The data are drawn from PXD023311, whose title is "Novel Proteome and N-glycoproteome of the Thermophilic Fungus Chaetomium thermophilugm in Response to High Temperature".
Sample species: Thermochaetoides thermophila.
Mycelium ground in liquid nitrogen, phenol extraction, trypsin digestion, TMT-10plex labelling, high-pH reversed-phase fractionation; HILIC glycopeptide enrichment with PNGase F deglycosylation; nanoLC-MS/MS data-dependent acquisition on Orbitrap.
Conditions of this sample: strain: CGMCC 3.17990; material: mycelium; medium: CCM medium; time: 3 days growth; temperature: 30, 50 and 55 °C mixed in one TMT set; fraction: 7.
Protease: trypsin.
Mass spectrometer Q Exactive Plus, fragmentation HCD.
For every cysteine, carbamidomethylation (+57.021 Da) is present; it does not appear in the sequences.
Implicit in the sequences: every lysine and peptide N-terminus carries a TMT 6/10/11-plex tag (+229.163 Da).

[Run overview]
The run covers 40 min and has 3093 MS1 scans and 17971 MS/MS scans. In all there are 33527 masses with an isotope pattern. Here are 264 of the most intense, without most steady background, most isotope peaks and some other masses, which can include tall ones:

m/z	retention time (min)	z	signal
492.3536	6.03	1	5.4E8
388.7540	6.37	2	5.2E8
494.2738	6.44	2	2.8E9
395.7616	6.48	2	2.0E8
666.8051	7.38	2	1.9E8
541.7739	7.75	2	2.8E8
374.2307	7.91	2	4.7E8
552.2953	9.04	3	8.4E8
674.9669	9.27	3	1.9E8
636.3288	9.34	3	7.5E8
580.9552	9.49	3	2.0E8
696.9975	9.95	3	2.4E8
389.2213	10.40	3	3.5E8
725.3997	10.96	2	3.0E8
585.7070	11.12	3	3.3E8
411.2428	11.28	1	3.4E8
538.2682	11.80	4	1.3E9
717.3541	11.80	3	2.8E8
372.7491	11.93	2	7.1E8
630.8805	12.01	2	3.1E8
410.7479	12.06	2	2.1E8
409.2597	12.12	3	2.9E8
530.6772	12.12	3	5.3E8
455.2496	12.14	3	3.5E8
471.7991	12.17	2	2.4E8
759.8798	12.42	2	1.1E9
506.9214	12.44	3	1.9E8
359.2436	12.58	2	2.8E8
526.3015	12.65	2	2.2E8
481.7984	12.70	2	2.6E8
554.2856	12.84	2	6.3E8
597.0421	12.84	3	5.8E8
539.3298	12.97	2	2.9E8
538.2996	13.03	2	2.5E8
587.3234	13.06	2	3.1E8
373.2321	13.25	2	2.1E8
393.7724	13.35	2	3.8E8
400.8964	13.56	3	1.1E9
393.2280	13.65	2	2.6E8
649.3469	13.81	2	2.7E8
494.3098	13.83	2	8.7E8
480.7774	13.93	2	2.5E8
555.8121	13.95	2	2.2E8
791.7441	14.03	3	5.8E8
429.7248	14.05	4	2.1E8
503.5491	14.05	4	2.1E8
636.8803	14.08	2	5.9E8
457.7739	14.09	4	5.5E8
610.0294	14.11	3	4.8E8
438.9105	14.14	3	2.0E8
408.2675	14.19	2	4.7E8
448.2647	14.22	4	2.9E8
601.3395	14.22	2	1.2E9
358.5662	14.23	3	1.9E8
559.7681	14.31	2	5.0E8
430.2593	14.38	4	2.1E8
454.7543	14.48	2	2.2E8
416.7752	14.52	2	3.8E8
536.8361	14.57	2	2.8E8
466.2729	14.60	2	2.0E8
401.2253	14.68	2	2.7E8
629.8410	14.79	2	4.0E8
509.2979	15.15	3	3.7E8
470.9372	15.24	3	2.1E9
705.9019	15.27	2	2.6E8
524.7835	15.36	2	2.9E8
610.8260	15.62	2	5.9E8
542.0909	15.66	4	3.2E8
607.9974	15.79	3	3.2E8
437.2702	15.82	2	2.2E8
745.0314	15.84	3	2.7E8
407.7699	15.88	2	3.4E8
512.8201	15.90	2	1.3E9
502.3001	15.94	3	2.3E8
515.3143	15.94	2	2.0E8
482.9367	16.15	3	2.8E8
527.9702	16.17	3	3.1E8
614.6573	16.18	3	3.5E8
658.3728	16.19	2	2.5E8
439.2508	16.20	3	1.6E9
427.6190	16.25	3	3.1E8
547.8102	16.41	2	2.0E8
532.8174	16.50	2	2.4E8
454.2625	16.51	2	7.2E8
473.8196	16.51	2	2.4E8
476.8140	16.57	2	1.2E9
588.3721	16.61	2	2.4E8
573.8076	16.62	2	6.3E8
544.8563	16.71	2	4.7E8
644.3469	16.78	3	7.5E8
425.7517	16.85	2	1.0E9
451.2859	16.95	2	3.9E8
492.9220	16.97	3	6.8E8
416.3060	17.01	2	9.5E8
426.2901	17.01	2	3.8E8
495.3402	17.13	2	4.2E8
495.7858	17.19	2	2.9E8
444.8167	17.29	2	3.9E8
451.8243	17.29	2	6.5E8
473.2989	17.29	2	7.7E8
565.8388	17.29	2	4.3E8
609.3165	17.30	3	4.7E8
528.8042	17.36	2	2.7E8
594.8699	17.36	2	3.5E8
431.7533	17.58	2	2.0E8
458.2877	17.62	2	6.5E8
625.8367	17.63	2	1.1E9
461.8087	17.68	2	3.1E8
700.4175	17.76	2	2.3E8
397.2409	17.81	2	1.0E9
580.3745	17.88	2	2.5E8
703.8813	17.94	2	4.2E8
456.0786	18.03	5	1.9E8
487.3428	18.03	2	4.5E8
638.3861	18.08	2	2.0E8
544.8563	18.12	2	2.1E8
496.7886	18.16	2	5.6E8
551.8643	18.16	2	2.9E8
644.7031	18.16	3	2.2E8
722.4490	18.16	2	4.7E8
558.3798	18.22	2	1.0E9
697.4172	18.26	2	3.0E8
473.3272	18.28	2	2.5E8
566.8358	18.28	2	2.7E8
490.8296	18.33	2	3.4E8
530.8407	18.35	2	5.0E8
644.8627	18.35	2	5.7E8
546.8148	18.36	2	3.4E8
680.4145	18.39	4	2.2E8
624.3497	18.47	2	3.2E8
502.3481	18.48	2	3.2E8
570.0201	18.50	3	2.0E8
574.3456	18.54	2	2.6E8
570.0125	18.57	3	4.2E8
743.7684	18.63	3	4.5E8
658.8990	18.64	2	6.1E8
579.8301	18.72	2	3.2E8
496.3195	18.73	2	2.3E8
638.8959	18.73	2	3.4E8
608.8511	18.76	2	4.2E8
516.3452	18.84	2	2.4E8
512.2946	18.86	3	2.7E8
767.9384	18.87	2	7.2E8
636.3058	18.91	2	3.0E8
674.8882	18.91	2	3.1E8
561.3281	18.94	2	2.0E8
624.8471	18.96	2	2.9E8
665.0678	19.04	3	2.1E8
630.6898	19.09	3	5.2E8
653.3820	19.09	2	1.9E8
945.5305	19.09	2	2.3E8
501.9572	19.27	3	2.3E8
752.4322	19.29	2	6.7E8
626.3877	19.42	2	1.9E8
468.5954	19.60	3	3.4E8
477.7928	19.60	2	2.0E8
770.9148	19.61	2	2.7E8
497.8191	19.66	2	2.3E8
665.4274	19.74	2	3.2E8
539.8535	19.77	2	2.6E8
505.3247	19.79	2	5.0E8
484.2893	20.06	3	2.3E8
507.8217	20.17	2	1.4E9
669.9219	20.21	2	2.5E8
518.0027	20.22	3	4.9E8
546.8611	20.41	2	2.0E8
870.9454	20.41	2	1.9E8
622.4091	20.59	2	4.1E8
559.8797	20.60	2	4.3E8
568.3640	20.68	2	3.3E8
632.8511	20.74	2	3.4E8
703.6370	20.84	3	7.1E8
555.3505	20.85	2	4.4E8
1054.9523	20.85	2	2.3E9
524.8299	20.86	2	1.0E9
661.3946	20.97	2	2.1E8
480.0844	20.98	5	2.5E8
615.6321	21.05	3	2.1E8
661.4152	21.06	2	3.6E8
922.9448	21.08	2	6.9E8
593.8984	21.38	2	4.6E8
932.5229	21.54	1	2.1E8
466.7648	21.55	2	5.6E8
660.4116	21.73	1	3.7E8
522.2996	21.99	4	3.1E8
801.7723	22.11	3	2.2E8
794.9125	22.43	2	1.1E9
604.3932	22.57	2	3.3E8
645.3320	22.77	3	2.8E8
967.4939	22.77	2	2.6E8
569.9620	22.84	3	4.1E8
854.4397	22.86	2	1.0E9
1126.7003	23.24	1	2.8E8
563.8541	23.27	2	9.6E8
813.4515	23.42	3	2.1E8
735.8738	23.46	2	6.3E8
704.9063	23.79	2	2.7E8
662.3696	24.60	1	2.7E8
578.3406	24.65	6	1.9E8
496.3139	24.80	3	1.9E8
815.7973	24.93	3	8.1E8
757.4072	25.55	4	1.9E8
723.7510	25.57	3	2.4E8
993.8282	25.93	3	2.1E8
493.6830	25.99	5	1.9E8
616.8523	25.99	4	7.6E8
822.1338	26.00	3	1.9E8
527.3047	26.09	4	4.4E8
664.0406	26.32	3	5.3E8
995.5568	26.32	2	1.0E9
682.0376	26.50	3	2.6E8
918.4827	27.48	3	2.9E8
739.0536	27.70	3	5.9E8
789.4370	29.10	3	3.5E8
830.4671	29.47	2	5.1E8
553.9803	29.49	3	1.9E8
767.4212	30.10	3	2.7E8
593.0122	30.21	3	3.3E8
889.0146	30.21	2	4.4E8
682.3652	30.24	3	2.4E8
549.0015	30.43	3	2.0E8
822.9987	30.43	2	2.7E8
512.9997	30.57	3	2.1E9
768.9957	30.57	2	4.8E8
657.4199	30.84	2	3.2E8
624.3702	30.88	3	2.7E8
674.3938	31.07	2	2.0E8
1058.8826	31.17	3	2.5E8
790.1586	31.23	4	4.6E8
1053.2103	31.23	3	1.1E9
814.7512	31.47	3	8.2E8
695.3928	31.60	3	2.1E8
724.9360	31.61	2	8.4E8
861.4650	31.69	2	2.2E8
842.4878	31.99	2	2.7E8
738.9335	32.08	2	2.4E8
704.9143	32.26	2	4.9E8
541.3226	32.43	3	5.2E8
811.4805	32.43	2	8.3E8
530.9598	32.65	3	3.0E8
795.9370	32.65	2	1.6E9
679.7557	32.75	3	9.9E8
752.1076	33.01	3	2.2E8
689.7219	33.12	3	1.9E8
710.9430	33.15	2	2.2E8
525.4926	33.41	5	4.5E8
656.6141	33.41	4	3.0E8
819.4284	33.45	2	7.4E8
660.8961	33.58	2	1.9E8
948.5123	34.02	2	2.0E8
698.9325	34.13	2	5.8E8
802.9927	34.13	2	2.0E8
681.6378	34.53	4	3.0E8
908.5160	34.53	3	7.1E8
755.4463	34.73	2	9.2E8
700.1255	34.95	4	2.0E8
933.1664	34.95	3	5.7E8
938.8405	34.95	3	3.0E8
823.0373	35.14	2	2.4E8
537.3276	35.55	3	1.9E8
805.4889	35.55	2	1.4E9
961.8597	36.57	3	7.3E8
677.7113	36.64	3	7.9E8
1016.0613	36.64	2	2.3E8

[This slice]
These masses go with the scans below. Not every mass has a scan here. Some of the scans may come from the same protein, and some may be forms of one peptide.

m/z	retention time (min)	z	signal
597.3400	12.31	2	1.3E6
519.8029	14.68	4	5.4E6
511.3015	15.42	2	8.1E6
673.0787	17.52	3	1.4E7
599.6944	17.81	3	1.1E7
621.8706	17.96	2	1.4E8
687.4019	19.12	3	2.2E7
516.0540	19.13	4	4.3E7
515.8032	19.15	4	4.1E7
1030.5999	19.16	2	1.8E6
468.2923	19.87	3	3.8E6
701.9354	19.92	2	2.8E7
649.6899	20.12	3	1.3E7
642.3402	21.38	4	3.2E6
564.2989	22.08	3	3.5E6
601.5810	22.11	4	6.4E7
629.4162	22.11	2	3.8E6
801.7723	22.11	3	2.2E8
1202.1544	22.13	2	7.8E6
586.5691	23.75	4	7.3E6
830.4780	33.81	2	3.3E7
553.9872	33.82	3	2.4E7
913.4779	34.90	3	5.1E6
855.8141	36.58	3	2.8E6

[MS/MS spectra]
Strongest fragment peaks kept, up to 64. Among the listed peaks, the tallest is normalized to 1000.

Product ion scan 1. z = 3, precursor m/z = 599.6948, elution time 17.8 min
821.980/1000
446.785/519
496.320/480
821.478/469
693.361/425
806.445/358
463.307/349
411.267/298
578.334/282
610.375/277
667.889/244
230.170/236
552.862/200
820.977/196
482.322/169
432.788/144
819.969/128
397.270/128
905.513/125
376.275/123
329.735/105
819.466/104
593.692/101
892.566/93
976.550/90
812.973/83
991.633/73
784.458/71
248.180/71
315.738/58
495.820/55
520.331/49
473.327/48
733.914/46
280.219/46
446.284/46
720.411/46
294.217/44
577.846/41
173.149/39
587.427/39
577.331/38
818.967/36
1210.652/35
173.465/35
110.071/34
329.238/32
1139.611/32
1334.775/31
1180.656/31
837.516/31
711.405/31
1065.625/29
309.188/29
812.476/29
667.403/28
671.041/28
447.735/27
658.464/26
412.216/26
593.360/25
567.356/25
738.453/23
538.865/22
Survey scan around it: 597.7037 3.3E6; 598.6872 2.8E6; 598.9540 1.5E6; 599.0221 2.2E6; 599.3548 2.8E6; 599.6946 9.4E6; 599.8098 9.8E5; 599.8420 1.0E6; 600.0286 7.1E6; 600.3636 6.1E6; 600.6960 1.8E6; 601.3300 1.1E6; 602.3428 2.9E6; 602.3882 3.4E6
Peak labels: 376.275 = y1, 463.307 = y2, 578.334 = y3, 693.361 = y4, 806.445 = y5, 905.513 = y6, 976.550 = y7, 1139.611 = y8, 1210.652 = y9, 587.427 = b1, 294.217 = b1^2+, 658.464 = b2, 329.735 = b2^2+, 411.267 = b3^2+, 892.566 = b4, 446.785 = b4^2+, 991.633 = b5, 496.320 = b5^2+, 552.862 = b6^2+, 610.375 = b7^2+, 1334.775 = b8, 667.889 = b8^2+, 711.405 = b9^2+, 446.284 = y2-NH3, 593.692 = parent-H2O^3+, 230.170 = whole tag
Possible sequences:
#1 KAYAVLDDSK (99%)
Protein: alpha-glucosidase (CTHT_0031850, G0S4V9, Chaetomium thermophilum)

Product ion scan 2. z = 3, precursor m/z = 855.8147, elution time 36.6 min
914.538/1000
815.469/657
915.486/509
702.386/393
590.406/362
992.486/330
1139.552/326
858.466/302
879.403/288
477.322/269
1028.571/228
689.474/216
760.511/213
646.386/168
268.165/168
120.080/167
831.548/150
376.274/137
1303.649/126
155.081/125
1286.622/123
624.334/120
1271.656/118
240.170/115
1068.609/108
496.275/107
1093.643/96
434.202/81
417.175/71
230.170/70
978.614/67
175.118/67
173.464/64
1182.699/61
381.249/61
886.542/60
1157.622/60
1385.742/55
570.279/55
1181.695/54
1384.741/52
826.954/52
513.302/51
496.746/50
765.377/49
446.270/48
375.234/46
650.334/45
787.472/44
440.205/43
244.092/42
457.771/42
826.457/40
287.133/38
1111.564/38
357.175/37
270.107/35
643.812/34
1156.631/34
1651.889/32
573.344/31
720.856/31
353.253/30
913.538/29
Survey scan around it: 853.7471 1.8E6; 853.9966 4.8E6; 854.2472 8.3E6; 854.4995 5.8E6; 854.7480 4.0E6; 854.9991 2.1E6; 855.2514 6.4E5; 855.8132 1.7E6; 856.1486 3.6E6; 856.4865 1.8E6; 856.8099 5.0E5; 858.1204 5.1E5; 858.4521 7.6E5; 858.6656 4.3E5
Peak labels: 175.118 = y1, 375.234 = y3, 446.270 = y4, 646.386 = y6, 858.466 = y8, 915.486 = y9, 1028.571 = y10, 1156.631 = y11, 1271.656 = y12, 1384.741 = y13, 1651.889 = y16, 826.457 = y16^2+, 573.344 = b3, 702.386 = b4, 815.469 = b5, 914.538 = b6, 1068.609 = b8, 1181.695 = b9, 787.472 = a5, 886.542 = a6, 155.081 = PG internal, 244.092 = N(deam)Q internal, 268.165 = PGI internal, 270.107 = GPD internal, 357.175 = LN(deam)Q internal, 381.249 = PGIL internal, 496.275 = PGILN(deam) internal, 624.334 = PGILN(deam)Q internal, 230.170 = whole tag, 826.954 = y16^2+ 13C, 1182.699 = b9 13C, 1385.742 = y13 13C
Possible sequences:
#1 ELTELVPGILN(deam)QLGPDSLASLR (80%)
#2 ELTELVPGILNQ(deam)LGPDSLASLR (20%)
Protein: Nascent polypeptide-associated complex subunit beta (CTHT_0014390, G0S1Q0, Chaetomium thermophilum)

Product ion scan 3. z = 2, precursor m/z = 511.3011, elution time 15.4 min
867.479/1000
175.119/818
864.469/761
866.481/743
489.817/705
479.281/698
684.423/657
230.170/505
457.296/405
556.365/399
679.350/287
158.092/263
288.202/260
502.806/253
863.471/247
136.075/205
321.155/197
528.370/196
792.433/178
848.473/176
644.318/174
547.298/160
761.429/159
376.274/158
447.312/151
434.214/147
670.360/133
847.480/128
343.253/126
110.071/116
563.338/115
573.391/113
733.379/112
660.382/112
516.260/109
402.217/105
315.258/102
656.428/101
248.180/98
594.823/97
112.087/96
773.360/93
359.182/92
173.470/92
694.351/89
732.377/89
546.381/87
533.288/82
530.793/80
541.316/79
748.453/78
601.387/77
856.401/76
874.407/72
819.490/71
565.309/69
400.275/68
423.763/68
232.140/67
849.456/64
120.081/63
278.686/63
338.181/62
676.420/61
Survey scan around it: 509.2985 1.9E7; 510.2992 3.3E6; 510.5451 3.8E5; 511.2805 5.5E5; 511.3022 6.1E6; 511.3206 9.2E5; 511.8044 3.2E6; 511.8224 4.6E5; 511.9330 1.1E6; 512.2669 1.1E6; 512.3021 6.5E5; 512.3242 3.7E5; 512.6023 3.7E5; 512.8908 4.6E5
Peak labels: 175.119 = y1, 338.181 = y2, 679.350 = y6, 343.253 = b1, 400.275 = b2, 684.423 = b5, 847.480 = b6, 158.092 = y1-NH3, 321.155 = y2-NH3, 315.258 = a1, 656.428 = a5, 819.490 = a6, 112.087 = Imm-R-NH3, 136.075 = Imm-Y, 230.170 = whole tag
Possible sequences:
#1 IGANVYR (40%)
Protein: Thioesterase family protein (CTHT_0050340, G0SD07, Chaetomium thermophilum), if the peptide is right

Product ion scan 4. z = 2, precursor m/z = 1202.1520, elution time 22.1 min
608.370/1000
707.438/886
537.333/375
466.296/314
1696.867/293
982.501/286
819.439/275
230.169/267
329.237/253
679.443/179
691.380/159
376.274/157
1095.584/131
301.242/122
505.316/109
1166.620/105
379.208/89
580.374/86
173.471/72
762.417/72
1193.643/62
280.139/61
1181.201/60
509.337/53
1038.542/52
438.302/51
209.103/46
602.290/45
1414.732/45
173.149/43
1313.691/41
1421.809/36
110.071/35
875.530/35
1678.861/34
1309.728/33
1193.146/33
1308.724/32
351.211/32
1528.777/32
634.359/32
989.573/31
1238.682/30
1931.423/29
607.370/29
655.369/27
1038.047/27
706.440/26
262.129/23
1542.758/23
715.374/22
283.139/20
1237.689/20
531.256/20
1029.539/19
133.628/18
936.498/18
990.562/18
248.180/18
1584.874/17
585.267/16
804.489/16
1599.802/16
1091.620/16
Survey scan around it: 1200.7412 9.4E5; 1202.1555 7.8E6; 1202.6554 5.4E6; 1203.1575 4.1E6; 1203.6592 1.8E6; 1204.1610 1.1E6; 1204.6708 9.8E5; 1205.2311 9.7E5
Peak labels: 376.274 = y1, 505.316 = y2, 634.359 = y3, 691.380 = y4, 762.417 = y5, 819.439 = y6, 982.501 = y7, 1095.584 = y8, 1166.620 = y9, 1313.691 = y10, 1414.732 = y11, 1528.777 = y12, 1696.867 = y14, 1038.047 = y18^2+, 329.237 = b1, 466.296 = b2, 537.333 = b3, 608.370 = b4, 707.438 = b5, 804.489 = b6, 875.530 = b7, 989.573 = b8, 1237.689 = b10, 1308.724 = b11, 1421.809 = b12, 1584.874 = b13, 1678.861 = y14-H2O, 301.242 = a1, 438.302 = a2, 509.337 = a3, 580.374 = a4, 679.443 = a5, 1193.146 = parent-H2O^2+, 1193.643 = parent-NH3^2+, 209.103 = HA internal, 280.139 = HAA internal, 283.139 = PAN internal, 379.208 = HAAV internal, 531.256 = PANTF internal, 602.290 = PANTFA internal, 110.071 = Imm-H, 230.169 = whole tag, 1038.542 = y18^2+ 13C, 1238.682 = b10 13C, 1309.728 = b11 13C
Possible sequences:
#1 VHAAVPANTFAIYGAGEEK (99%)
Protein: Nascent polypeptide-associated complex subunit beta (CTHT_0014390, G0S1Q0, Chaetomium thermophilum)

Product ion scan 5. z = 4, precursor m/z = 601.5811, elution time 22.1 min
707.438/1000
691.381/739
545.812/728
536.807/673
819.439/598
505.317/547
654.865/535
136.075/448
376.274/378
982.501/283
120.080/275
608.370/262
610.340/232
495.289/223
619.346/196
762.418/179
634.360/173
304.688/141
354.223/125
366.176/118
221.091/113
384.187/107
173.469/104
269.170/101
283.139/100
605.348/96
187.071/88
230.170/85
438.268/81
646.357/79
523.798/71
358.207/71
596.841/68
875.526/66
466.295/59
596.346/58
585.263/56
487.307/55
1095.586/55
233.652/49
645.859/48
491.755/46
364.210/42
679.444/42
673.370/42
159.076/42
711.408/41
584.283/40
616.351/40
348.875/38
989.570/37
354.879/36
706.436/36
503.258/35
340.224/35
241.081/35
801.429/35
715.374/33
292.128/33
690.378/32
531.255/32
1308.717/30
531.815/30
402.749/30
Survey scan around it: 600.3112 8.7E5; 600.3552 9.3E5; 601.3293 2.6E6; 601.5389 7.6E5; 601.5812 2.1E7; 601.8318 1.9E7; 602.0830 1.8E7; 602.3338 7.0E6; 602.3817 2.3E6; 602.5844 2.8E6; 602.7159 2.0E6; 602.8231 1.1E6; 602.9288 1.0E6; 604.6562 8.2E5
The same neutral mass as scan 4, in a different charge state and at about the same time. The peaks in common include scan 4's y1, y2, y3, y4, y5, y6, y7 and y8.
Peak labels: 376.274 = y1, 505.317 = y2, 634.360 = y3, 691.381 = y4, 762.418 = y5, 819.439 = y6, 982.501 = y7, 491.755 = y7^2+, 1095.586 = y8, 466.295 = b2, 233.652 = b2^2+, 269.170 = b3^2+, 608.370 = b4, 304.688 = b4^2+, 707.438 = b5, 354.223 = b5^2+, 402.749 = b6^2+, 875.526 = b7, 438.268 = b7^2+, 989.570 = b8, 495.289 = b8^2+, 545.812 = b9^2+, 619.346 = b10^2+, 1308.717 = b11, 654.865 = b11^2+, 711.408 = b12^2+, 487.307 = y2-H2O, 616.351 = y3-H2O, 673.370 = y4-H2O, 801.429 = y6-H2O, 536.807 = b9-H2O^2+, 610.340 = b10-H2O^2+, 645.859 = b11-H2O^2+, 646.357 = b11-NH3^2+, 679.444 = a5, 159.076 = GE-CO internal, 187.071 = GE internal, 221.091 = YG internal, 283.139 = PAN internal, 292.128 = YGA internal, 384.187 = PANT internal, 531.255 = PANTF internal, 120.080 = Imm-F, 136.075 = Imm-Y, 230.170 = whole tag
Possible sequences:
#1 VHAAVPANTFAIYGAGEEK (99%)
Protein: Nascent polypeptide-associated complex subunit beta (CTHT_0014390, G0S1Q0, Chaetomium thermophilum)

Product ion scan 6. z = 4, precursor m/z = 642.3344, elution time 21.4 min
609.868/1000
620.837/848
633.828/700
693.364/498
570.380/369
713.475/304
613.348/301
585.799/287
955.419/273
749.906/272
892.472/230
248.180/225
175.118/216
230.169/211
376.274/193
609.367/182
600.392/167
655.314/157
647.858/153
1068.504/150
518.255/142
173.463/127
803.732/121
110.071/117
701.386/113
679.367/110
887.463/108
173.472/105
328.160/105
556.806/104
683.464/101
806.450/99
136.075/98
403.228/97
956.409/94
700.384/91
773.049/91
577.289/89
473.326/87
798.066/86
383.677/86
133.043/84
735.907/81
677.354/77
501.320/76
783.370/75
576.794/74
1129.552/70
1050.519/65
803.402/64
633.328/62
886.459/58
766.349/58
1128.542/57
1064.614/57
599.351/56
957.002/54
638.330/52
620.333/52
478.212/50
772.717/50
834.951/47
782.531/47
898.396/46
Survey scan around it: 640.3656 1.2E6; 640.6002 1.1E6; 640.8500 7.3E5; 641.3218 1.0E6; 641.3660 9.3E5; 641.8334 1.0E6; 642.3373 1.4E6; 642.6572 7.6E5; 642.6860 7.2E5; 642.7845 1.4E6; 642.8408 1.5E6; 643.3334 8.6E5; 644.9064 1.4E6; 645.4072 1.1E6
Peak labels: 175.118 = y1, 403.228 = y3, 518.255 = y4, 655.314 = y5, 328.160 = y5^2+, 783.370 = y6, 898.396 = y7, 955.419 = y8, 478.212 = y8^2+, 1068.504 = y9, 556.806 = b8^2+, 613.348 = b9^2+, 693.364 = b10^2+, 749.906 = b11^2+, 806.450 = b12^2+, 834.951 = b13^2+, 892.472 = b14^2+, 798.066 = b19^3+, 766.349 = y6-NH3, 383.677 = y6-NH3^2+, 110.071 = Imm-H, 133.043 = Imm-C(cam), 230.169 = whole tag
Possible sequences:
#1 TVPRPNMSICILGDQHDIDR (90%)
Protein: Ribosomal protein (CTHT_0023560, G0S4Z9, Chaetomium thermophilum)

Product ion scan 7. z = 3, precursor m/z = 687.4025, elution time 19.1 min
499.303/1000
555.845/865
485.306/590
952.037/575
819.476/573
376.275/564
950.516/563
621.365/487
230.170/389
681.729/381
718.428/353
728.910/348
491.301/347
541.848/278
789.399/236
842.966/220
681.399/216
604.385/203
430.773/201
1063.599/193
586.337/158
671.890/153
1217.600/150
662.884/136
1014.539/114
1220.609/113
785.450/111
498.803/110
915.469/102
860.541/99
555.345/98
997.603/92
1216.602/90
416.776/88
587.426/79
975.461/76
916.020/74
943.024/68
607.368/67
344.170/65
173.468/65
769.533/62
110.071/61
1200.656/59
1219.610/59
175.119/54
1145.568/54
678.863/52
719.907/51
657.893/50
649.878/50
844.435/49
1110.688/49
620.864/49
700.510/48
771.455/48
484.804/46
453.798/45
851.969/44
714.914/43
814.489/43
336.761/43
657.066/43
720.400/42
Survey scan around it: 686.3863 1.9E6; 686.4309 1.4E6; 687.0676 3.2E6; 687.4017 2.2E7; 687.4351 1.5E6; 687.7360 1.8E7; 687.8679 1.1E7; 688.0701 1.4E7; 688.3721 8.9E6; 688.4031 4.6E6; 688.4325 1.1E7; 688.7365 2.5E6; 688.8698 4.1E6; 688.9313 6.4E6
Peak labels: 376.275 = y1, 491.301 = y2, 604.385 = y3, 718.428 = y4, 819.476 = y5, 950.516 = y6, 1063.599 = y7, 1200.656 = y8, 587.426 = b1, 700.510 = b2, 860.541 = b3, 430.773 = b3^2+, 997.603 = b4, 499.303 = b4^2+, 1110.688 = b5, 555.845 = b5^2+, 621.365 = b6^2+, 671.890 = b7^2+, 728.910 = b8^2+, 785.450 = b9^2+, 842.966 = b10^2+, 662.884 = b7-H2O^2+, 719.907 = b8-H2O^2+, 720.400 = b8-NH3^2+, 681.399 = parent-H2O^3+, 681.729 = parent-NH3^3+, 110.071 = Imm-H, 230.170 = whole tag
Possible sequences:
#1 KLCHLMTNIDK (99%)
Protein: isopentenyl-diphosphate Delta-isomerase (CTHT_0033420, G0S5S2, Chaetomium thermophilum)
Further peaks fit a co-eluting peptide: GIADSGNAVWR (2+, m/z 687.87): 175.119 = y1, 586.337 = b4, 789.399 = y7, 844.435 = b7, 915.469 = b8, 975.461 = y9, 1014.539 = b9

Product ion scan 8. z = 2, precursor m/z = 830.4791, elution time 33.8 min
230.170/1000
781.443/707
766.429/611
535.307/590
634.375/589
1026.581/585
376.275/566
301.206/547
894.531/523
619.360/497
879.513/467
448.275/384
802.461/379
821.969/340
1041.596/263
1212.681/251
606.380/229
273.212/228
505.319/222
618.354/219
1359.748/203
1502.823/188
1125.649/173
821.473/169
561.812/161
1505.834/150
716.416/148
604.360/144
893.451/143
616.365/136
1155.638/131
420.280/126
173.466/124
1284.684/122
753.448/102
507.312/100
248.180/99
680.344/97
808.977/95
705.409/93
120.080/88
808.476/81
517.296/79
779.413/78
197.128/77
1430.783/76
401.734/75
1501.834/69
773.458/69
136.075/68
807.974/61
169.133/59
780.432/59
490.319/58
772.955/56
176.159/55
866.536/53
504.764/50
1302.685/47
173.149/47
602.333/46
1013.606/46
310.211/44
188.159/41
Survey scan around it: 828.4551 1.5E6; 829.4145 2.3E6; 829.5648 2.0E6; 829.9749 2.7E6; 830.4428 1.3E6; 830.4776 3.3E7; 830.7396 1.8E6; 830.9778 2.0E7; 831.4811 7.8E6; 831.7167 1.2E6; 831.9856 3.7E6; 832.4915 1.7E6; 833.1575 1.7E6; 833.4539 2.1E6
Peak labels: 376.275 = y1, 505.319 = y2, 619.360 = y3, 766.429 = y4, 879.513 = y5, 1026.581 = y6, 1125.649 = y7, 1212.681 = y8, 1359.748 = y9, 301.206 = b1, 448.275 = b2, 535.307 = b3, 634.375 = b4, 781.443 = b5, 894.531 = b6, 1041.596 = b7, 1155.638 = b8, 1284.684 = b9, 602.333 = y3-NH3, 517.296 = b3-H2O, 616.365 = b4-H2O, 273.212 = a1, 420.280 = a2, 507.312 = a3, 606.380 = a4, 753.448 = a5, 866.536 = a6, 1013.606 = a7, 821.473 = parent-H2O^2+, 821.969 = parent-NH3^2+, 120.080 = Imm-F, 230.170 = whole tag
Possible sequences:
#1 AFSVFLFNEK (99%)
Protein: isopentenyl-diphosphate Delta-isomerase (CTHT_0033420, G0S5S2, Chaetomium thermophilum)

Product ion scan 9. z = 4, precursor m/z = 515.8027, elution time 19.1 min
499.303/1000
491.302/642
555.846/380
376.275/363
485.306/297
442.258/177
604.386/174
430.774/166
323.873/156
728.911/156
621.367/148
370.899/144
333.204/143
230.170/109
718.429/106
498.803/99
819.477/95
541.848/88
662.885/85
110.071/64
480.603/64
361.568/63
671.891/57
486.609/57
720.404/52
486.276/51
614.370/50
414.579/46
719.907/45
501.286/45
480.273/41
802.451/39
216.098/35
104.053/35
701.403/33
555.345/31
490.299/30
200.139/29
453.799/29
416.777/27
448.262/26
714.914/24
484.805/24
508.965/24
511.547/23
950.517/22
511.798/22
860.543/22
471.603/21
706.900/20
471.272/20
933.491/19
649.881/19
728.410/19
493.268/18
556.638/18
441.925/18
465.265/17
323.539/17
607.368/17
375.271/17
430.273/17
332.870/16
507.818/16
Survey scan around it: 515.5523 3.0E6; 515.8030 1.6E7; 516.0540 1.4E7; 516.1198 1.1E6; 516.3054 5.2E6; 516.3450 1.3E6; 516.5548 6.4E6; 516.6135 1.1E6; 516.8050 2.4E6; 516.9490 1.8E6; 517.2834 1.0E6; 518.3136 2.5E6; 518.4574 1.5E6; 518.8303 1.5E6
The same neutral mass as scan 7, at another charge and at about the same time. Shared peaks include that scan's b7^2+, b8^2+, y1, y2, y3, y4, y5 and y6.
Peak labels: 376.275 = y1, 491.302 = y2, 604.386 = y3, 718.429 = y4, 819.477 = y5, 950.517 = y6, 860.543 = b3, 430.774 = b3^2+, 499.303 = b4^2+, 333.204 = b4^3+, 555.846 = b5^2+, 370.899 = b5^3+, 621.367 = b6^2+, 414.579 = b6^3+, 671.891 = b7^2+, 448.262 = b7^3+, 728.911 = b8^2+, 486.276 = b8^3+, 701.403 = y4-NH3, 802.451 = y5-NH3, 933.491 = y6-NH3, 490.299 = b4-H2O^2+, 662.885 = b7-H2O^2+, 719.907 = b8-H2O^2+, 720.404 = b8-NH3^2+, 511.547 = parent-NH3^4+, 216.098 = TN internal, 104.053 = Imm-M, 110.071 = Imm-H, 230.170 = whole tag, 486.609 = b8^3+ 13C, 511.798 = parent-NH3^4+ 13C
Possible sequences:
#1 KLCHLMTNIDK (99%)
Protein: isopentenyl-diphosphate Delta-isomerase (CTHT_0033420, G0S5S2, Chaetomium thermophilum)

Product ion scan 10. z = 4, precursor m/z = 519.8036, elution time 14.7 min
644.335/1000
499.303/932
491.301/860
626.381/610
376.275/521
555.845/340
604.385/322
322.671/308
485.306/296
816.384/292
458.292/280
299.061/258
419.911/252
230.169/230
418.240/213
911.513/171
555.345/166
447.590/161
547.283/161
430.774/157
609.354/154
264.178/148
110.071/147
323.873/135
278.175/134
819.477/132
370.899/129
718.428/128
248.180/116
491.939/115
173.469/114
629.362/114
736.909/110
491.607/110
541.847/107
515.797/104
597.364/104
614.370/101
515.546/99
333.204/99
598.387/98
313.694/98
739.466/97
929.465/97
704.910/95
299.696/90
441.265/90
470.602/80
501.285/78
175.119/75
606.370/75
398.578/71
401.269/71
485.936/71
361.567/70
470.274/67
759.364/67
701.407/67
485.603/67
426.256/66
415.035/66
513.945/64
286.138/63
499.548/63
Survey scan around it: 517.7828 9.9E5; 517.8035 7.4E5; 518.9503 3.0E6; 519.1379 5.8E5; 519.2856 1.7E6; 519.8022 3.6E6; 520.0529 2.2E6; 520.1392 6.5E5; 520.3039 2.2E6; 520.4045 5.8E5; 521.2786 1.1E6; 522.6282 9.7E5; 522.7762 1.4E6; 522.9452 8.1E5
Relative to scan 7, this peptide measures about 16.00 Da heavier. Recurring here: scan 7's b3^2+, b4^2+, b5^2+, y1, y2, y3, y4 and y5. Moved by the same mass, divided by the ion's charge: scan 7's b6^2+ to 629.362, b8^2+ to 736.909.
Peak labels: 376.275 = y1, 491.301 = y2, 604.385 = y3, 718.428 = y4, 819.477 = y5, 430.774 = b3^2+, 499.303 = b4^2+, 333.204 = b4^3+, 555.845 = b5^2+, 370.899 = b5^3+, 629.362 = b6^2+, 419.911 = b6^3+, 736.909 = b8^2+, 491.607 = b8^3+, 701.407 = y4-NH3, 515.546 = parent-NH3^4+, 110.071 = Imm-H, 230.169 = whole tag, 491.939 = b8^3+ 13C, 515.797 = parent-NH3^4+ 13C
Possible sequences:
#1 KLCHLM(ox)TNIDK (99%)
Protein: isopentenyl-diphosphate Delta-isomerase (CTHT_0033420, G0S5S2, Chaetomium thermophilum)

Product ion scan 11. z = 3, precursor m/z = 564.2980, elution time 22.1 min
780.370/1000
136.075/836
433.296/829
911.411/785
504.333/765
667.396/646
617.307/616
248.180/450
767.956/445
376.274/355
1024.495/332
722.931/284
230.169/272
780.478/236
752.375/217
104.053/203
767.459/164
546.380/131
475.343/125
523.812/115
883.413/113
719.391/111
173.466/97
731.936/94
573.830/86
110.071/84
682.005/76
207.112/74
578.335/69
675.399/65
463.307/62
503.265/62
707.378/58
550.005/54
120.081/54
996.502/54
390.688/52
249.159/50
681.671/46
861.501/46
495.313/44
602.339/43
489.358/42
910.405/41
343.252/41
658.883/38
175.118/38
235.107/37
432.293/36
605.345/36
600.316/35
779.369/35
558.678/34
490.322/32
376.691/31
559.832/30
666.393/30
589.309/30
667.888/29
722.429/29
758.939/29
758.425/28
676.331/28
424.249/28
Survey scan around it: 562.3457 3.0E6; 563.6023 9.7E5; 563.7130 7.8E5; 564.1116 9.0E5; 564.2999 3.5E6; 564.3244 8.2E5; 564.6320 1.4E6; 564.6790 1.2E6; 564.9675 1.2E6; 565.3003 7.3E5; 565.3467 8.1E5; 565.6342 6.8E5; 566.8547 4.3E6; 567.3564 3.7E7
Peak labels: 376.274 = y1, 433.296 = y2, 504.333 = y3, 667.396 = y4, 780.478 = y5, 503.265 = b3, 617.307 = b4, 780.370 = b5, 911.411 = b6, 1024.495 = b7, 589.309 = a4, 752.375 = a5, 883.413 = a6, 996.502 = a7, 207.112 = YA-CO internal, 235.107 = YA internal, 104.053 = Imm-M, 136.075 = Imm-Y, 230.169 = whole tag
Possible sequences:
#1 SGENYMLYAGK (99%)
Protein: Cytochrome c oxidase assembly protein (CTHT_0013400, G0S1F4, Chaetomium thermophilum)

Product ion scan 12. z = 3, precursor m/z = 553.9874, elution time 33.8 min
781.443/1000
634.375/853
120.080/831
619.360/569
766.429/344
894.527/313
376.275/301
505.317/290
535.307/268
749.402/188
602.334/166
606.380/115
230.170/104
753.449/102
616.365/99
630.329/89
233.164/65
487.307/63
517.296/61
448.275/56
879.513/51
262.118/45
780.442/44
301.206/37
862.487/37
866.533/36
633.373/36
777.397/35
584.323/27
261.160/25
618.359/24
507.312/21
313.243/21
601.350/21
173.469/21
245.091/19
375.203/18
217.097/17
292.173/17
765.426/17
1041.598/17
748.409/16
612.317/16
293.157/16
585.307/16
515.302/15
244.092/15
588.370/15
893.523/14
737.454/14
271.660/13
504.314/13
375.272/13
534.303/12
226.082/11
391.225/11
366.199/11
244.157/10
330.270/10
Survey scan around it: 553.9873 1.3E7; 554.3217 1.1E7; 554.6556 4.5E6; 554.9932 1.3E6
The same neutral mass as scan 8, at another charge and at about the same time. Recurring here: scan 8's b5, b6, b7, y1, y2, y3, y4 and y5.
Peak labels: 376.275 = y1, 505.317 = y2, 619.360 = y3, 766.429 = y4, 879.513 = y5, 301.206 = b1, 448.275 = b2, 535.307 = b3, 634.375 = b4, 781.443 = b5, 894.527 = b6, 1041.598 = b7, 487.307 = y2-H2O, 244.157 = y2-H2O^2+, 601.350 = y3-H2O, 602.334 = y3-NH3, 749.402 = y4-NH3, 375.203 = y4-NH3^2+, 862.487 = y5-NH3, 517.296 = b3-H2O, 616.365 = b4-H2O, 507.312 = a3, 606.380 = a4, 753.449 = a5, 866.533 = a6, 226.082 = NE-H2O internal, 233.164 = FL-CO internal, 244.092 = NE internal, 261.160 = FL internal, 262.118 = FN internal, 120.080 = Imm-F, 230.170 = whole tag
Possible sequences:
#1 AFSVFLFNEK (99%)
Protein: isopentenyl-diphosphate Delta-isomerase (CTHT_0033420, G0S5S2, Chaetomium thermophilum)

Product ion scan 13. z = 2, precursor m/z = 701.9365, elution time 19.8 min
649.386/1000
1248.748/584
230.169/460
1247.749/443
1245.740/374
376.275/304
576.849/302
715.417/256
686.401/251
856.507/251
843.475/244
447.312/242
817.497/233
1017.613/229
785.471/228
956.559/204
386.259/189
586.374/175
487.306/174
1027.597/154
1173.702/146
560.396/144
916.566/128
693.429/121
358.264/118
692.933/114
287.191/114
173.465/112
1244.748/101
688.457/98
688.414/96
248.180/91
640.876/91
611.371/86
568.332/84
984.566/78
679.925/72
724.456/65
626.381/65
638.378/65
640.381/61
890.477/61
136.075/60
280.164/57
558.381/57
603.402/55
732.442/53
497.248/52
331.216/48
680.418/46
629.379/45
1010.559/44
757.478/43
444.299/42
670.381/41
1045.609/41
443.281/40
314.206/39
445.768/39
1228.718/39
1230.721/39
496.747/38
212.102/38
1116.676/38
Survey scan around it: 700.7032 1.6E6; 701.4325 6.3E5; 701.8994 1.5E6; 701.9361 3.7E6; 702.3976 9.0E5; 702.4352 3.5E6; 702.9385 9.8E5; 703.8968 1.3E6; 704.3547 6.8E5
Peak labels: 376.275 = y1, 447.312 = y2, 560.396 = y3, 688.457 = y4, 817.497 = y5, 916.566 = y6, 1017.613 = y7, 1116.676 = y8, 287.191 = b1, 386.259 = b2, 487.306 = b3, 586.374 = b4, 715.417 = b5, 843.475 = b6, 956.559 = b7, 1027.597 = b8, 358.264 = a2, 558.381 = a4, 692.933 = parent-H2O^2+, 693.429 = parent-NH3^2+, 230.169 = whole tag
Possible sequences:
#1 GVTVEQLAK (99%)
Protein: Cation-transporting ATPase-like protein (CTHT_0032200, G0S4Z4, Chaetomium thermophilum)

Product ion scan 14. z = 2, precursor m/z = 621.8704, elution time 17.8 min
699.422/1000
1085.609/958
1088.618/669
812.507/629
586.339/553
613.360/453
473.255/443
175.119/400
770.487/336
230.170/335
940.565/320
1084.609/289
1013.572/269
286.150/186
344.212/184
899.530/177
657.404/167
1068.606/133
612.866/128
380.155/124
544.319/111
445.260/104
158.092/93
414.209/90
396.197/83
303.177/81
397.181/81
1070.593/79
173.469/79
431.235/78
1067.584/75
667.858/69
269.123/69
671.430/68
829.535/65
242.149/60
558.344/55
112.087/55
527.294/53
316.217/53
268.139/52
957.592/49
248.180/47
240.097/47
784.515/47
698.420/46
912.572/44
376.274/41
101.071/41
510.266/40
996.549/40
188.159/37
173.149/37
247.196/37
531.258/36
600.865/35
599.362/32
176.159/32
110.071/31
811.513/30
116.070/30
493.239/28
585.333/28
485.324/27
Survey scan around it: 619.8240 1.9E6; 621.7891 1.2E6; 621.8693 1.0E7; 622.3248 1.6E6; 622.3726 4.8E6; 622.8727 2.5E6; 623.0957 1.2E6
Peak labels: 175.119 = y1, 303.177 = y2, 431.235 = y3, 544.319 = y4, 657.404 = y5, 770.487 = y6, 899.530 = y7, 344.212 = b1, 473.255 = b2, 586.339 = b3, 699.422 = b4, 812.507 = b5, 940.565 = b6, 158.092 = y1-NH3, 286.150 = y2-NH3, 414.209 = y3-NH3, 527.294 = y4-NH3, 316.217 = a1, 445.260 = a2, 558.344 = a3, 671.430 = a4, 784.515 = a5, 912.572 = a6, 612.866 = parent-H2O^2+, 613.360 = parent-NH3^2+, 242.149 = LQ internal, 101.071 = Imm-Q, 112.087 = Imm-R-NH3, 230.170 = whole tag
Possible sequences:
#1 NELLLQQR (99%)
Protein: isopentenyl-diphosphate Delta-isomerase (CTHT_0033420, G0S5S2, Chaetomium thermophilum)

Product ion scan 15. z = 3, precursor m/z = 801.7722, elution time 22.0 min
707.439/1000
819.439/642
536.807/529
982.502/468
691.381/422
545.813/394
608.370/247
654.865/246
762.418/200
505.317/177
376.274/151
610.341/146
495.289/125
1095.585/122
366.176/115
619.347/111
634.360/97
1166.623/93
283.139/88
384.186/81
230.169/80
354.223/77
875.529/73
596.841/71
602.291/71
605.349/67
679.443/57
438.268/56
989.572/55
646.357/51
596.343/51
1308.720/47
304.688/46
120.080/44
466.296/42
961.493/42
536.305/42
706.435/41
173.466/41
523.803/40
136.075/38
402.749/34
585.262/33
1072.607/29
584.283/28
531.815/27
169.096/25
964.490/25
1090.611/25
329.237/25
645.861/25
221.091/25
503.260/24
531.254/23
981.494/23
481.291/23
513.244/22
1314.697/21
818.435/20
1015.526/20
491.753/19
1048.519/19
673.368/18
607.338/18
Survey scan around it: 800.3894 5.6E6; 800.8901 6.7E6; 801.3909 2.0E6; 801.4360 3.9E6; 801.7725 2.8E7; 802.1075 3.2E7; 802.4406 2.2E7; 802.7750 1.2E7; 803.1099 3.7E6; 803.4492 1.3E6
Same neutral mass as scan 5, in a different charge state and at about the same time. Recurring here: that scan's y2, y3, y4, y5, y6, y7, y7^2+ and y8.
Peak labels: 376.274 = y1, 505.317 = y2, 634.360 = y3, 691.381 = y4, 762.418 = y5, 819.439 = y6, 982.502 = y7, 491.753 = y7^2+, 1095.585 = y8, 1166.623 = y9, 329.237 = b1, 466.296 = b2, 608.370 = b4, 304.688 = b4^2+, 707.439 = b5, 354.223 = b5^2+, 402.749 = b6^2+, 875.529 = b7, 438.268 = b7^2+, 989.572 = b8, 495.289 = b8^2+, 1090.611 = b9, 545.813 = b9^2+, 619.347 = b10^2+, 1308.720 = b11, 654.865 = b11^2+, 673.368 = y4-H2O, 964.490 = y7-H2O, 1072.607 = b9-H2O, 536.807 = b9-H2O^2+, 610.341 = b10-H2O^2+, 645.861 = b11-H2O^2+, 646.357 = b11-NH3^2+, 679.443 = a5, 169.096 = PA internal, 221.091 = YG internal, 283.139 = PAN internal, 384.186 = PANT internal, 531.254 = PANTF internal, 602.291 = PANTFA internal, 120.080 = Imm-F, 136.075 = Imm-Y, 230.169 = whole tag
Possible sequences:
#1 VHAAVPANTFAIYGAGEEK (99%)
Protein: Nascent polypeptide-associated complex subunit beta (CTHT_0014390, G0S1Q0, Chaetomium thermophilum)

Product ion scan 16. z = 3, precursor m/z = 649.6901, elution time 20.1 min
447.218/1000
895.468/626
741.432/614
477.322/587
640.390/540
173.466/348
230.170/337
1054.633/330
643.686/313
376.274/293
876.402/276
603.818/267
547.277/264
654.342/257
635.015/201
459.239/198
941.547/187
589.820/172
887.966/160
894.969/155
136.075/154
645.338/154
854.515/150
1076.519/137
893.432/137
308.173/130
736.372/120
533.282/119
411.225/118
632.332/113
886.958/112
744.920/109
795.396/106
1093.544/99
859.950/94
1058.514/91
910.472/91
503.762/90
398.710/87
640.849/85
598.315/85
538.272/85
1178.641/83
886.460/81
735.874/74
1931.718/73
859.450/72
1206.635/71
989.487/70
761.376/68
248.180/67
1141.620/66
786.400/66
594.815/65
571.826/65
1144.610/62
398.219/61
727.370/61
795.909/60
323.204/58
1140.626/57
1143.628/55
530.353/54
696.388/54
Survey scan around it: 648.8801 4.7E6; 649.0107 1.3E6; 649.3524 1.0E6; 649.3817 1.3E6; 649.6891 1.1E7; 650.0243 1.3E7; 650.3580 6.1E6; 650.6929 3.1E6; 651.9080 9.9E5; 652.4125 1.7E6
Peak labels: 376.274 = y1, 477.322 = y2, 640.390 = y3, 741.432 = y4, 854.515 = y5, 941.547 = y6, 1054.633 = y7, 744.920 = y10^2+, 459.239 = b2, 308.173 = b3^2+, 893.432 = b5, 447.218 = b5^2+, 503.762 = b6^2+, 1093.544 = b7, 547.277 = b7^2+, 1206.635 = b8, 603.818 = b8^2+, 654.342 = b9^2+, 735.874 = b10^2+, 786.400 = b11^2+, 598.315 = b3-NH3, 761.376 = b4-NH3, 876.402 = b5-NH3, 989.487 = b6-NH3, 1076.519 = b7-NH3, 538.272 = b7-H2O^2+, 594.815 = b8-H2O^2+, 645.338 = b9-H2O^2+, 1178.641 = a8, 643.686 = parent-H2O^3+, 136.075 = Imm-Y, 230.170 = whole tag, 736.372 = b10^2+ 13C
Possible sequences:
#1 NDRYDLSLTYTK (99%)
Protein: Uncharacterized protein (CTHT_0024800, G0S5M5, Chaetomium thermophilum)

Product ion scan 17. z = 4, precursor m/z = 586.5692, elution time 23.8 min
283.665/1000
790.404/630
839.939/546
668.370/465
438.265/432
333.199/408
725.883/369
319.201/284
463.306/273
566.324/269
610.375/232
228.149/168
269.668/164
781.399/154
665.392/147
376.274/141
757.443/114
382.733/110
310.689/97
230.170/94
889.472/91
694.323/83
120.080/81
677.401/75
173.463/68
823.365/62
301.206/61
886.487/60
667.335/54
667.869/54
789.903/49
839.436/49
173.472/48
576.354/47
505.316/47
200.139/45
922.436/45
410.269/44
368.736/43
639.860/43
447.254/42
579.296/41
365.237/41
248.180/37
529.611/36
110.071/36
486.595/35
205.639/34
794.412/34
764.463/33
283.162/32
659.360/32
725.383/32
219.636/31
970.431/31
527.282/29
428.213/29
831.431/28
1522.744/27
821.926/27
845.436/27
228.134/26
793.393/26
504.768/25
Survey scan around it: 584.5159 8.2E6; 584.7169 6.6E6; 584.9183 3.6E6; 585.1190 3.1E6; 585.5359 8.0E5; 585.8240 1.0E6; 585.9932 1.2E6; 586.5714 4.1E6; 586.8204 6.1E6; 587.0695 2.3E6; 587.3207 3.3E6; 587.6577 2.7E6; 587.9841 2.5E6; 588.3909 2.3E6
Peak labels: -
Possible sequences: unknown

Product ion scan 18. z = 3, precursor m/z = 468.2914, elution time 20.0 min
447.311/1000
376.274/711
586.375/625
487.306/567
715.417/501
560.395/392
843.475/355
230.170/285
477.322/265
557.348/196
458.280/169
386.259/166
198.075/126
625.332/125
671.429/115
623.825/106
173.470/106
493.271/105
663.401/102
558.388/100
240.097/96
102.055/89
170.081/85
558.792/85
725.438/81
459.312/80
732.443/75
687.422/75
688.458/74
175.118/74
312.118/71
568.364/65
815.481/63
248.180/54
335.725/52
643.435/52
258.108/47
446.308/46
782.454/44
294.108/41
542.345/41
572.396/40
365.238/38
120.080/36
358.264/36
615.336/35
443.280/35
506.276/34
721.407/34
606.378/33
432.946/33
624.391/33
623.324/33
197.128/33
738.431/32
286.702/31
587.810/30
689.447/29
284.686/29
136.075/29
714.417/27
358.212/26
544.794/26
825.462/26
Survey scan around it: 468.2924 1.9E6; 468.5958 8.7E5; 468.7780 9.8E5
Same neutral mass as scan 13, at another charge and at about the same time. The peaks in common include that scan's b3, b4, b5, b6, y1, y2, y3 and y4.
Peak labels: 376.274 = y1, 447.311 = y2, 560.395 = y3, 688.458 = y4, 386.259 = b2, 487.306 = b3, 586.375 = b4, 715.417 = b5, 843.475 = b6, 671.429 = y4-NH3, 568.364 = b4-H2O, 825.462 = b6-H2O, 358.264 = a2, 459.312 = a3, 687.422 = a5, 815.481 = a6, 240.097 = EQ-H2O internal, 258.108 = EQ internal, 102.055 = Imm-E, 230.170 = whole tag
Possible sequences:
#1 GVTVEQLAK (99%)
Protein: Cation-transporting ATPase-like protein (CTHT_0032200, G0S4Z4, Chaetomium thermophilum)

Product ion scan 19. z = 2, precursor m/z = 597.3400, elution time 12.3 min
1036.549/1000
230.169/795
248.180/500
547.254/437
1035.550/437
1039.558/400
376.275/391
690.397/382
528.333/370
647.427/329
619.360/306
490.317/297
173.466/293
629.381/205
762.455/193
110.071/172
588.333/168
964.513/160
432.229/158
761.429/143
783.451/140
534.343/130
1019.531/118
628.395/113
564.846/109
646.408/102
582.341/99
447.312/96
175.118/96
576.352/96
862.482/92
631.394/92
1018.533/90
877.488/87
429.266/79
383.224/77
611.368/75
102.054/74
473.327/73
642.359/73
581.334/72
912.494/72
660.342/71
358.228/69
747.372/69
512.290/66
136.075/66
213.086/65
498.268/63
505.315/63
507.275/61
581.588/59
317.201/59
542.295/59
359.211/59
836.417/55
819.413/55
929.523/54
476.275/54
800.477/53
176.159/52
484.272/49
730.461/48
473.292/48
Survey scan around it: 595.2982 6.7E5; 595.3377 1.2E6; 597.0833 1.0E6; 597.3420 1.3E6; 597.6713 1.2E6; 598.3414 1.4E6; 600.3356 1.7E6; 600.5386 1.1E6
Peak labels: 376.275 = y1, 447.312 = y2, 534.343 = y3, 647.427 = y4, 762.455 = y5, 877.488 = y6, 317.201 = b1, 432.229 = b2, 547.254 = b3, 660.342 = b4, 747.372 = b5, 588.333 = parent-H2O^2+, 230.169 = whole tag
Possible sequences:
#1 SDDLSAK (99%)
Protein: Ribosomal protein (CTHT_0023560, G0S4Z9, Chaetomium thermophilum)

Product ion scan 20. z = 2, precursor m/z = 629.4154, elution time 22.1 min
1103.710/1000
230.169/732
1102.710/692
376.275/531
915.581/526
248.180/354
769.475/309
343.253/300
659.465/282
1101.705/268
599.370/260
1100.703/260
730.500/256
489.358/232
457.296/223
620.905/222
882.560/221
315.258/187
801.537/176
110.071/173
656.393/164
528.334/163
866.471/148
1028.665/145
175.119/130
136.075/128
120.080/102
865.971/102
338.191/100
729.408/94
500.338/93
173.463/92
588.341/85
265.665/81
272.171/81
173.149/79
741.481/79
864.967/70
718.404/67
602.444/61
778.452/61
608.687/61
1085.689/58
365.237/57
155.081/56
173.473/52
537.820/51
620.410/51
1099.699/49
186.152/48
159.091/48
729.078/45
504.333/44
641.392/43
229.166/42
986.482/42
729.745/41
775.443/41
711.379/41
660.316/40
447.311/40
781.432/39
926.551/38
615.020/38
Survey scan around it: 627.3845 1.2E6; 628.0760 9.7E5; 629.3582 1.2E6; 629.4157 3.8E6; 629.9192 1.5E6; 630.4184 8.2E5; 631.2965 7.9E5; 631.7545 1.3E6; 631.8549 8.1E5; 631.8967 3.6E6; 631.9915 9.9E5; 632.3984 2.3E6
Peak labels: 376.275 = y1, 489.358 = y2, 730.500 = y5, 801.537 = y6, 915.581 = y8, 343.253 = b1, 457.296 = b3, 528.334 = b4, 769.475 = b7, 882.560 = b8, 315.258 = a1, 500.338 = a4, 741.481 = a7, 620.410 = parent-H2O^2+, 620.905 = parent-NH3^2+, 230.169 = whole tag
Possible sequences:
#1 LGGAIAGLK (60%)
#2 LGGAAIGLK (35%)
Protein: Acyl-CoA dehydrogenase-like protein (CTHT_0016640, G0S2B4, Chaetomium thermophilum), if the peptide is right

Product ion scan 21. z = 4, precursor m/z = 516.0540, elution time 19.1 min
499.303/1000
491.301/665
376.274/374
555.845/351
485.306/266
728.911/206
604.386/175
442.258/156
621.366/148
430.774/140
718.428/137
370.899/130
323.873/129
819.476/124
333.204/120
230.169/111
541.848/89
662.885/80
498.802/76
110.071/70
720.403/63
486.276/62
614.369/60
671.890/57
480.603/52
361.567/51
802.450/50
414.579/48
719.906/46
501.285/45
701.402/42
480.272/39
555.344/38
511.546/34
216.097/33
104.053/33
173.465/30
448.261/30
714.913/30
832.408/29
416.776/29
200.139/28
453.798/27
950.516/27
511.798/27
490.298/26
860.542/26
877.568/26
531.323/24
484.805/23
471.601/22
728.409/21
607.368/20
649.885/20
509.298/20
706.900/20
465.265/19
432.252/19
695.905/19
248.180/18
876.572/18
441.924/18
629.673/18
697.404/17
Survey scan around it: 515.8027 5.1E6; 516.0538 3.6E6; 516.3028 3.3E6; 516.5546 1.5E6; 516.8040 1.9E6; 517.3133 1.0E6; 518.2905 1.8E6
Peak labels: 376.274 = y1, 491.301 = y2, 604.386 = y3, 718.428 = y4, 819.476 = y5, 950.516 = y6, 860.542 = b3, 430.774 = b3^2+, 499.303 = b4^2+, 333.204 = b4^3+, 555.845 = b5^2+, 370.899 = b5^3+, 621.366 = b6^2+, 414.579 = b6^3+, 671.890 = b7^2+, 448.261 = b7^3+, 728.911 = b8^2+, 486.276 = b8^3+, 701.402 = y4-NH3, 802.450 = y5-NH3, 490.298 = b4-H2O^2+, 662.885 = b7-H2O^2+, 719.906 = b8-H2O^2+, 720.403 = b8-NH3^2+, 511.546 = parent-NH3^4+, 216.097 = TN internal, 104.053 = Imm-M, 110.071 = Imm-H, 230.169 = whole tag, 511.798 = parent-NH3^4+ 13C
Possible sequences:
#1 KLCHLMTNIDK as its M+1 isotope (99%)
Protein: isopentenyl-diphosphate Delta-isomerase (CTHT_0033420, G0S5S2, Chaetomium thermophilum)

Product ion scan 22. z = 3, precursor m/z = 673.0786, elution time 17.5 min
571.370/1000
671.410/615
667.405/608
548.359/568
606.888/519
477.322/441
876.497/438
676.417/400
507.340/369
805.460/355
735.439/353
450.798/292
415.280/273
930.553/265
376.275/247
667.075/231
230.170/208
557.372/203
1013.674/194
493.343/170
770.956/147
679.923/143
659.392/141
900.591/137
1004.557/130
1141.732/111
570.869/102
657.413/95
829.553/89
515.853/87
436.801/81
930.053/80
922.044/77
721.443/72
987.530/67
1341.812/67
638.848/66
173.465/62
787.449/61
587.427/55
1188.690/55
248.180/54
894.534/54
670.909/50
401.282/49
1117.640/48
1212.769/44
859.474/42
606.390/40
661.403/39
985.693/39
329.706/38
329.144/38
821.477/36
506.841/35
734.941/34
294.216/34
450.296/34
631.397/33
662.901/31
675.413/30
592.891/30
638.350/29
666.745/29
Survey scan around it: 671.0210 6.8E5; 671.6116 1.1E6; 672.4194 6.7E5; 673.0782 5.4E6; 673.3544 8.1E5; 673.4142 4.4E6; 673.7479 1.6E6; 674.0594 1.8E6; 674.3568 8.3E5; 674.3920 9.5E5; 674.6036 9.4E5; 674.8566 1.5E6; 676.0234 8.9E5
Peak labels: 376.275 = y1, 477.322 = y2, 548.359 = y3, 676.417 = y4, 805.460 = y5, 876.497 = y6, 1004.557 = y7, 1117.640 = y8, 587.427 = b1, 294.216 = b1^2+, 829.553 = b3, 415.280 = b3^2+, 900.591 = b4, 450.798 = b4^2+, 1013.674 = b5, 507.340 = b5^2+, 1141.732 = b6, 571.370 = b6^2+, 1212.769 = b7, 606.888 = b7^2+, 1341.812 = b8, 671.410 = b8^2+, 735.439 = b9^2+, 770.956 = b10^2+, 821.477 = b11^2+, 659.392 = y4-NH3, 329.706 = y4-H2O^2+, 787.449 = y5-H2O, 859.474 = y6-NH3, 987.530 = y7-NH3, 662.901 = b8-NH3^2+, 667.075 = parent-H2O^3+, 667.405 = parent-NH3^3+, 329.144 = QAE internal, 230.170 = whole tag
Possible sequences:
#1 KLEALQAEQATK (99%)
Protein: Tetratricopeptide SHNi-TPR domain-containing protein (CTHT_0062470, G0SE53, Chaetomium thermophilum)

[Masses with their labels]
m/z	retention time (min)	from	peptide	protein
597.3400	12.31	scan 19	SDDLSAK	Ribosomal protein (G0S4Z9)
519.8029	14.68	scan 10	KLCHLM(ox)TNIDK	isopentenyl-diphosphate Delta-isomerase (G0S5S2)
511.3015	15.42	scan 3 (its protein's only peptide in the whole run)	IGANVYR (only a guess)	Thioesterase family protein (G0SD07), if the peptide is right (rests on one peptide)
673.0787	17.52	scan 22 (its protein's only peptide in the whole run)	KLEALQAEQATK	Tetratricopeptide SHNi-TPR domain-containing protein (G0SE53) (rests on one peptide)
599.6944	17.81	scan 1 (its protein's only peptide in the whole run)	KAYAVLDDSK	alpha-glucosidase (G0S4V9) (rests on one peptide)
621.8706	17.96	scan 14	NELLLQQR	isopentenyl-diphosphate Delta-isomerase (G0S5S2)
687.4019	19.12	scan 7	KLCHLMTNIDK	isopentenyl-diphosphate Delta-isomerase (G0S5S2)
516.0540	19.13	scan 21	KLCHLMTNIDK as its M+1 isotope	isopentenyl-diphosphate Delta-isomerase (G0S5S2)
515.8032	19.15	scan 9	KLCHLMTNIDK	isopentenyl-diphosphate Delta-isomerase (G0S5S2)
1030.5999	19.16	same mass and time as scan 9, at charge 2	KLCHLMTNIDK	isopentenyl-diphosphate Delta-isomerase (G0S5S2)
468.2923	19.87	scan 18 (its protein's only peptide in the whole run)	GVTVEQLAK	Cation-transporting ATPase-like protein (G0S4Z4) (rests on one peptide)
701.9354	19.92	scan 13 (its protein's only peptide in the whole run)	GVTVEQLAK	Cation-transporting ATPase-like protein (G0S4Z4) (rests on one peptide)
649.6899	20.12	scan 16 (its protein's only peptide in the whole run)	NDRYDLSLTYTK	Uncharacterized protein (G0S5M5) (rests on one peptide)
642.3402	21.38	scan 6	TVPRPNMSICILGDQHDIDR	Ribosomal protein (G0S4Z9)
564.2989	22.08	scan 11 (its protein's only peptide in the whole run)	SGENYMLYAGK	Cytochrome c oxidase assembly protein (G0S1F4) (rests on one peptide)
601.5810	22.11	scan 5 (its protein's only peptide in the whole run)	VHAAVPANTFAIYGAGEEK	Nascent polypeptide-associated complex subunit beta (G0S1Q0) (rests on one peptide)
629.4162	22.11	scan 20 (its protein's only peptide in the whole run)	LGGAIAGLK (uncertain)	Acyl-CoA dehydrogenase-like protein (G0S2B4), if the peptide is right (rests on one peptide)
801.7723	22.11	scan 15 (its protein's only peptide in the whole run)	VHAAVPANTFAIYGAGEEK	Nascent polypeptide-associated complex subunit beta (G0S1Q0) (rests on one peptide)
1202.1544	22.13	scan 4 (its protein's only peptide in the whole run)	VHAAVPANTFAIYGAGEEK	Nascent polypeptide-associated complex subunit beta (G0S1Q0) (rests on one peptide)
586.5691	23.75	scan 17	unassigned	-
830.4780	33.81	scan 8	AFSVFLFNEK	isopentenyl-diphosphate Delta-isomerase (G0S5S2)
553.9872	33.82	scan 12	AFSVFLFNEK	isopentenyl-diphosphate Delta-isomerase (G0S5S2)
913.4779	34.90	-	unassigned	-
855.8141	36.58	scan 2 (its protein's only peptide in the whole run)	ELTELVPGILN(deam)QLGPDSLASLR (site uncertain)	Nascent polypeptide-associated complex subunit beta (G0S1Q0) (rests on one peptide)

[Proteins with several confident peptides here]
- Scans 2, 4, 5 and 15: 2 peptides of Nascent polypeptide-associated complex subunit beta (CTHT_0014390, G0S1Q0, Chaetomium thermophilum). These scans cover residues 114-154 of its 215 residues.
- Scans 6 and 19: 2 peptides of Ribosomal protein (CTHT_0023560, G0S4Z9, Chaetomium thermophilum). These scans cover residues 57-76 and 141-147 of its 217 residues.
- Scans 7, 8, 9, 10, 12, 14 and 21: 3 peptides of isopentenyl-diphosphate Delta-isomerase (CTHT_0033420, G0S5S2, Chaetomium thermophilum). These scans cover residues 62-72 and 78-95 of its 253 residues.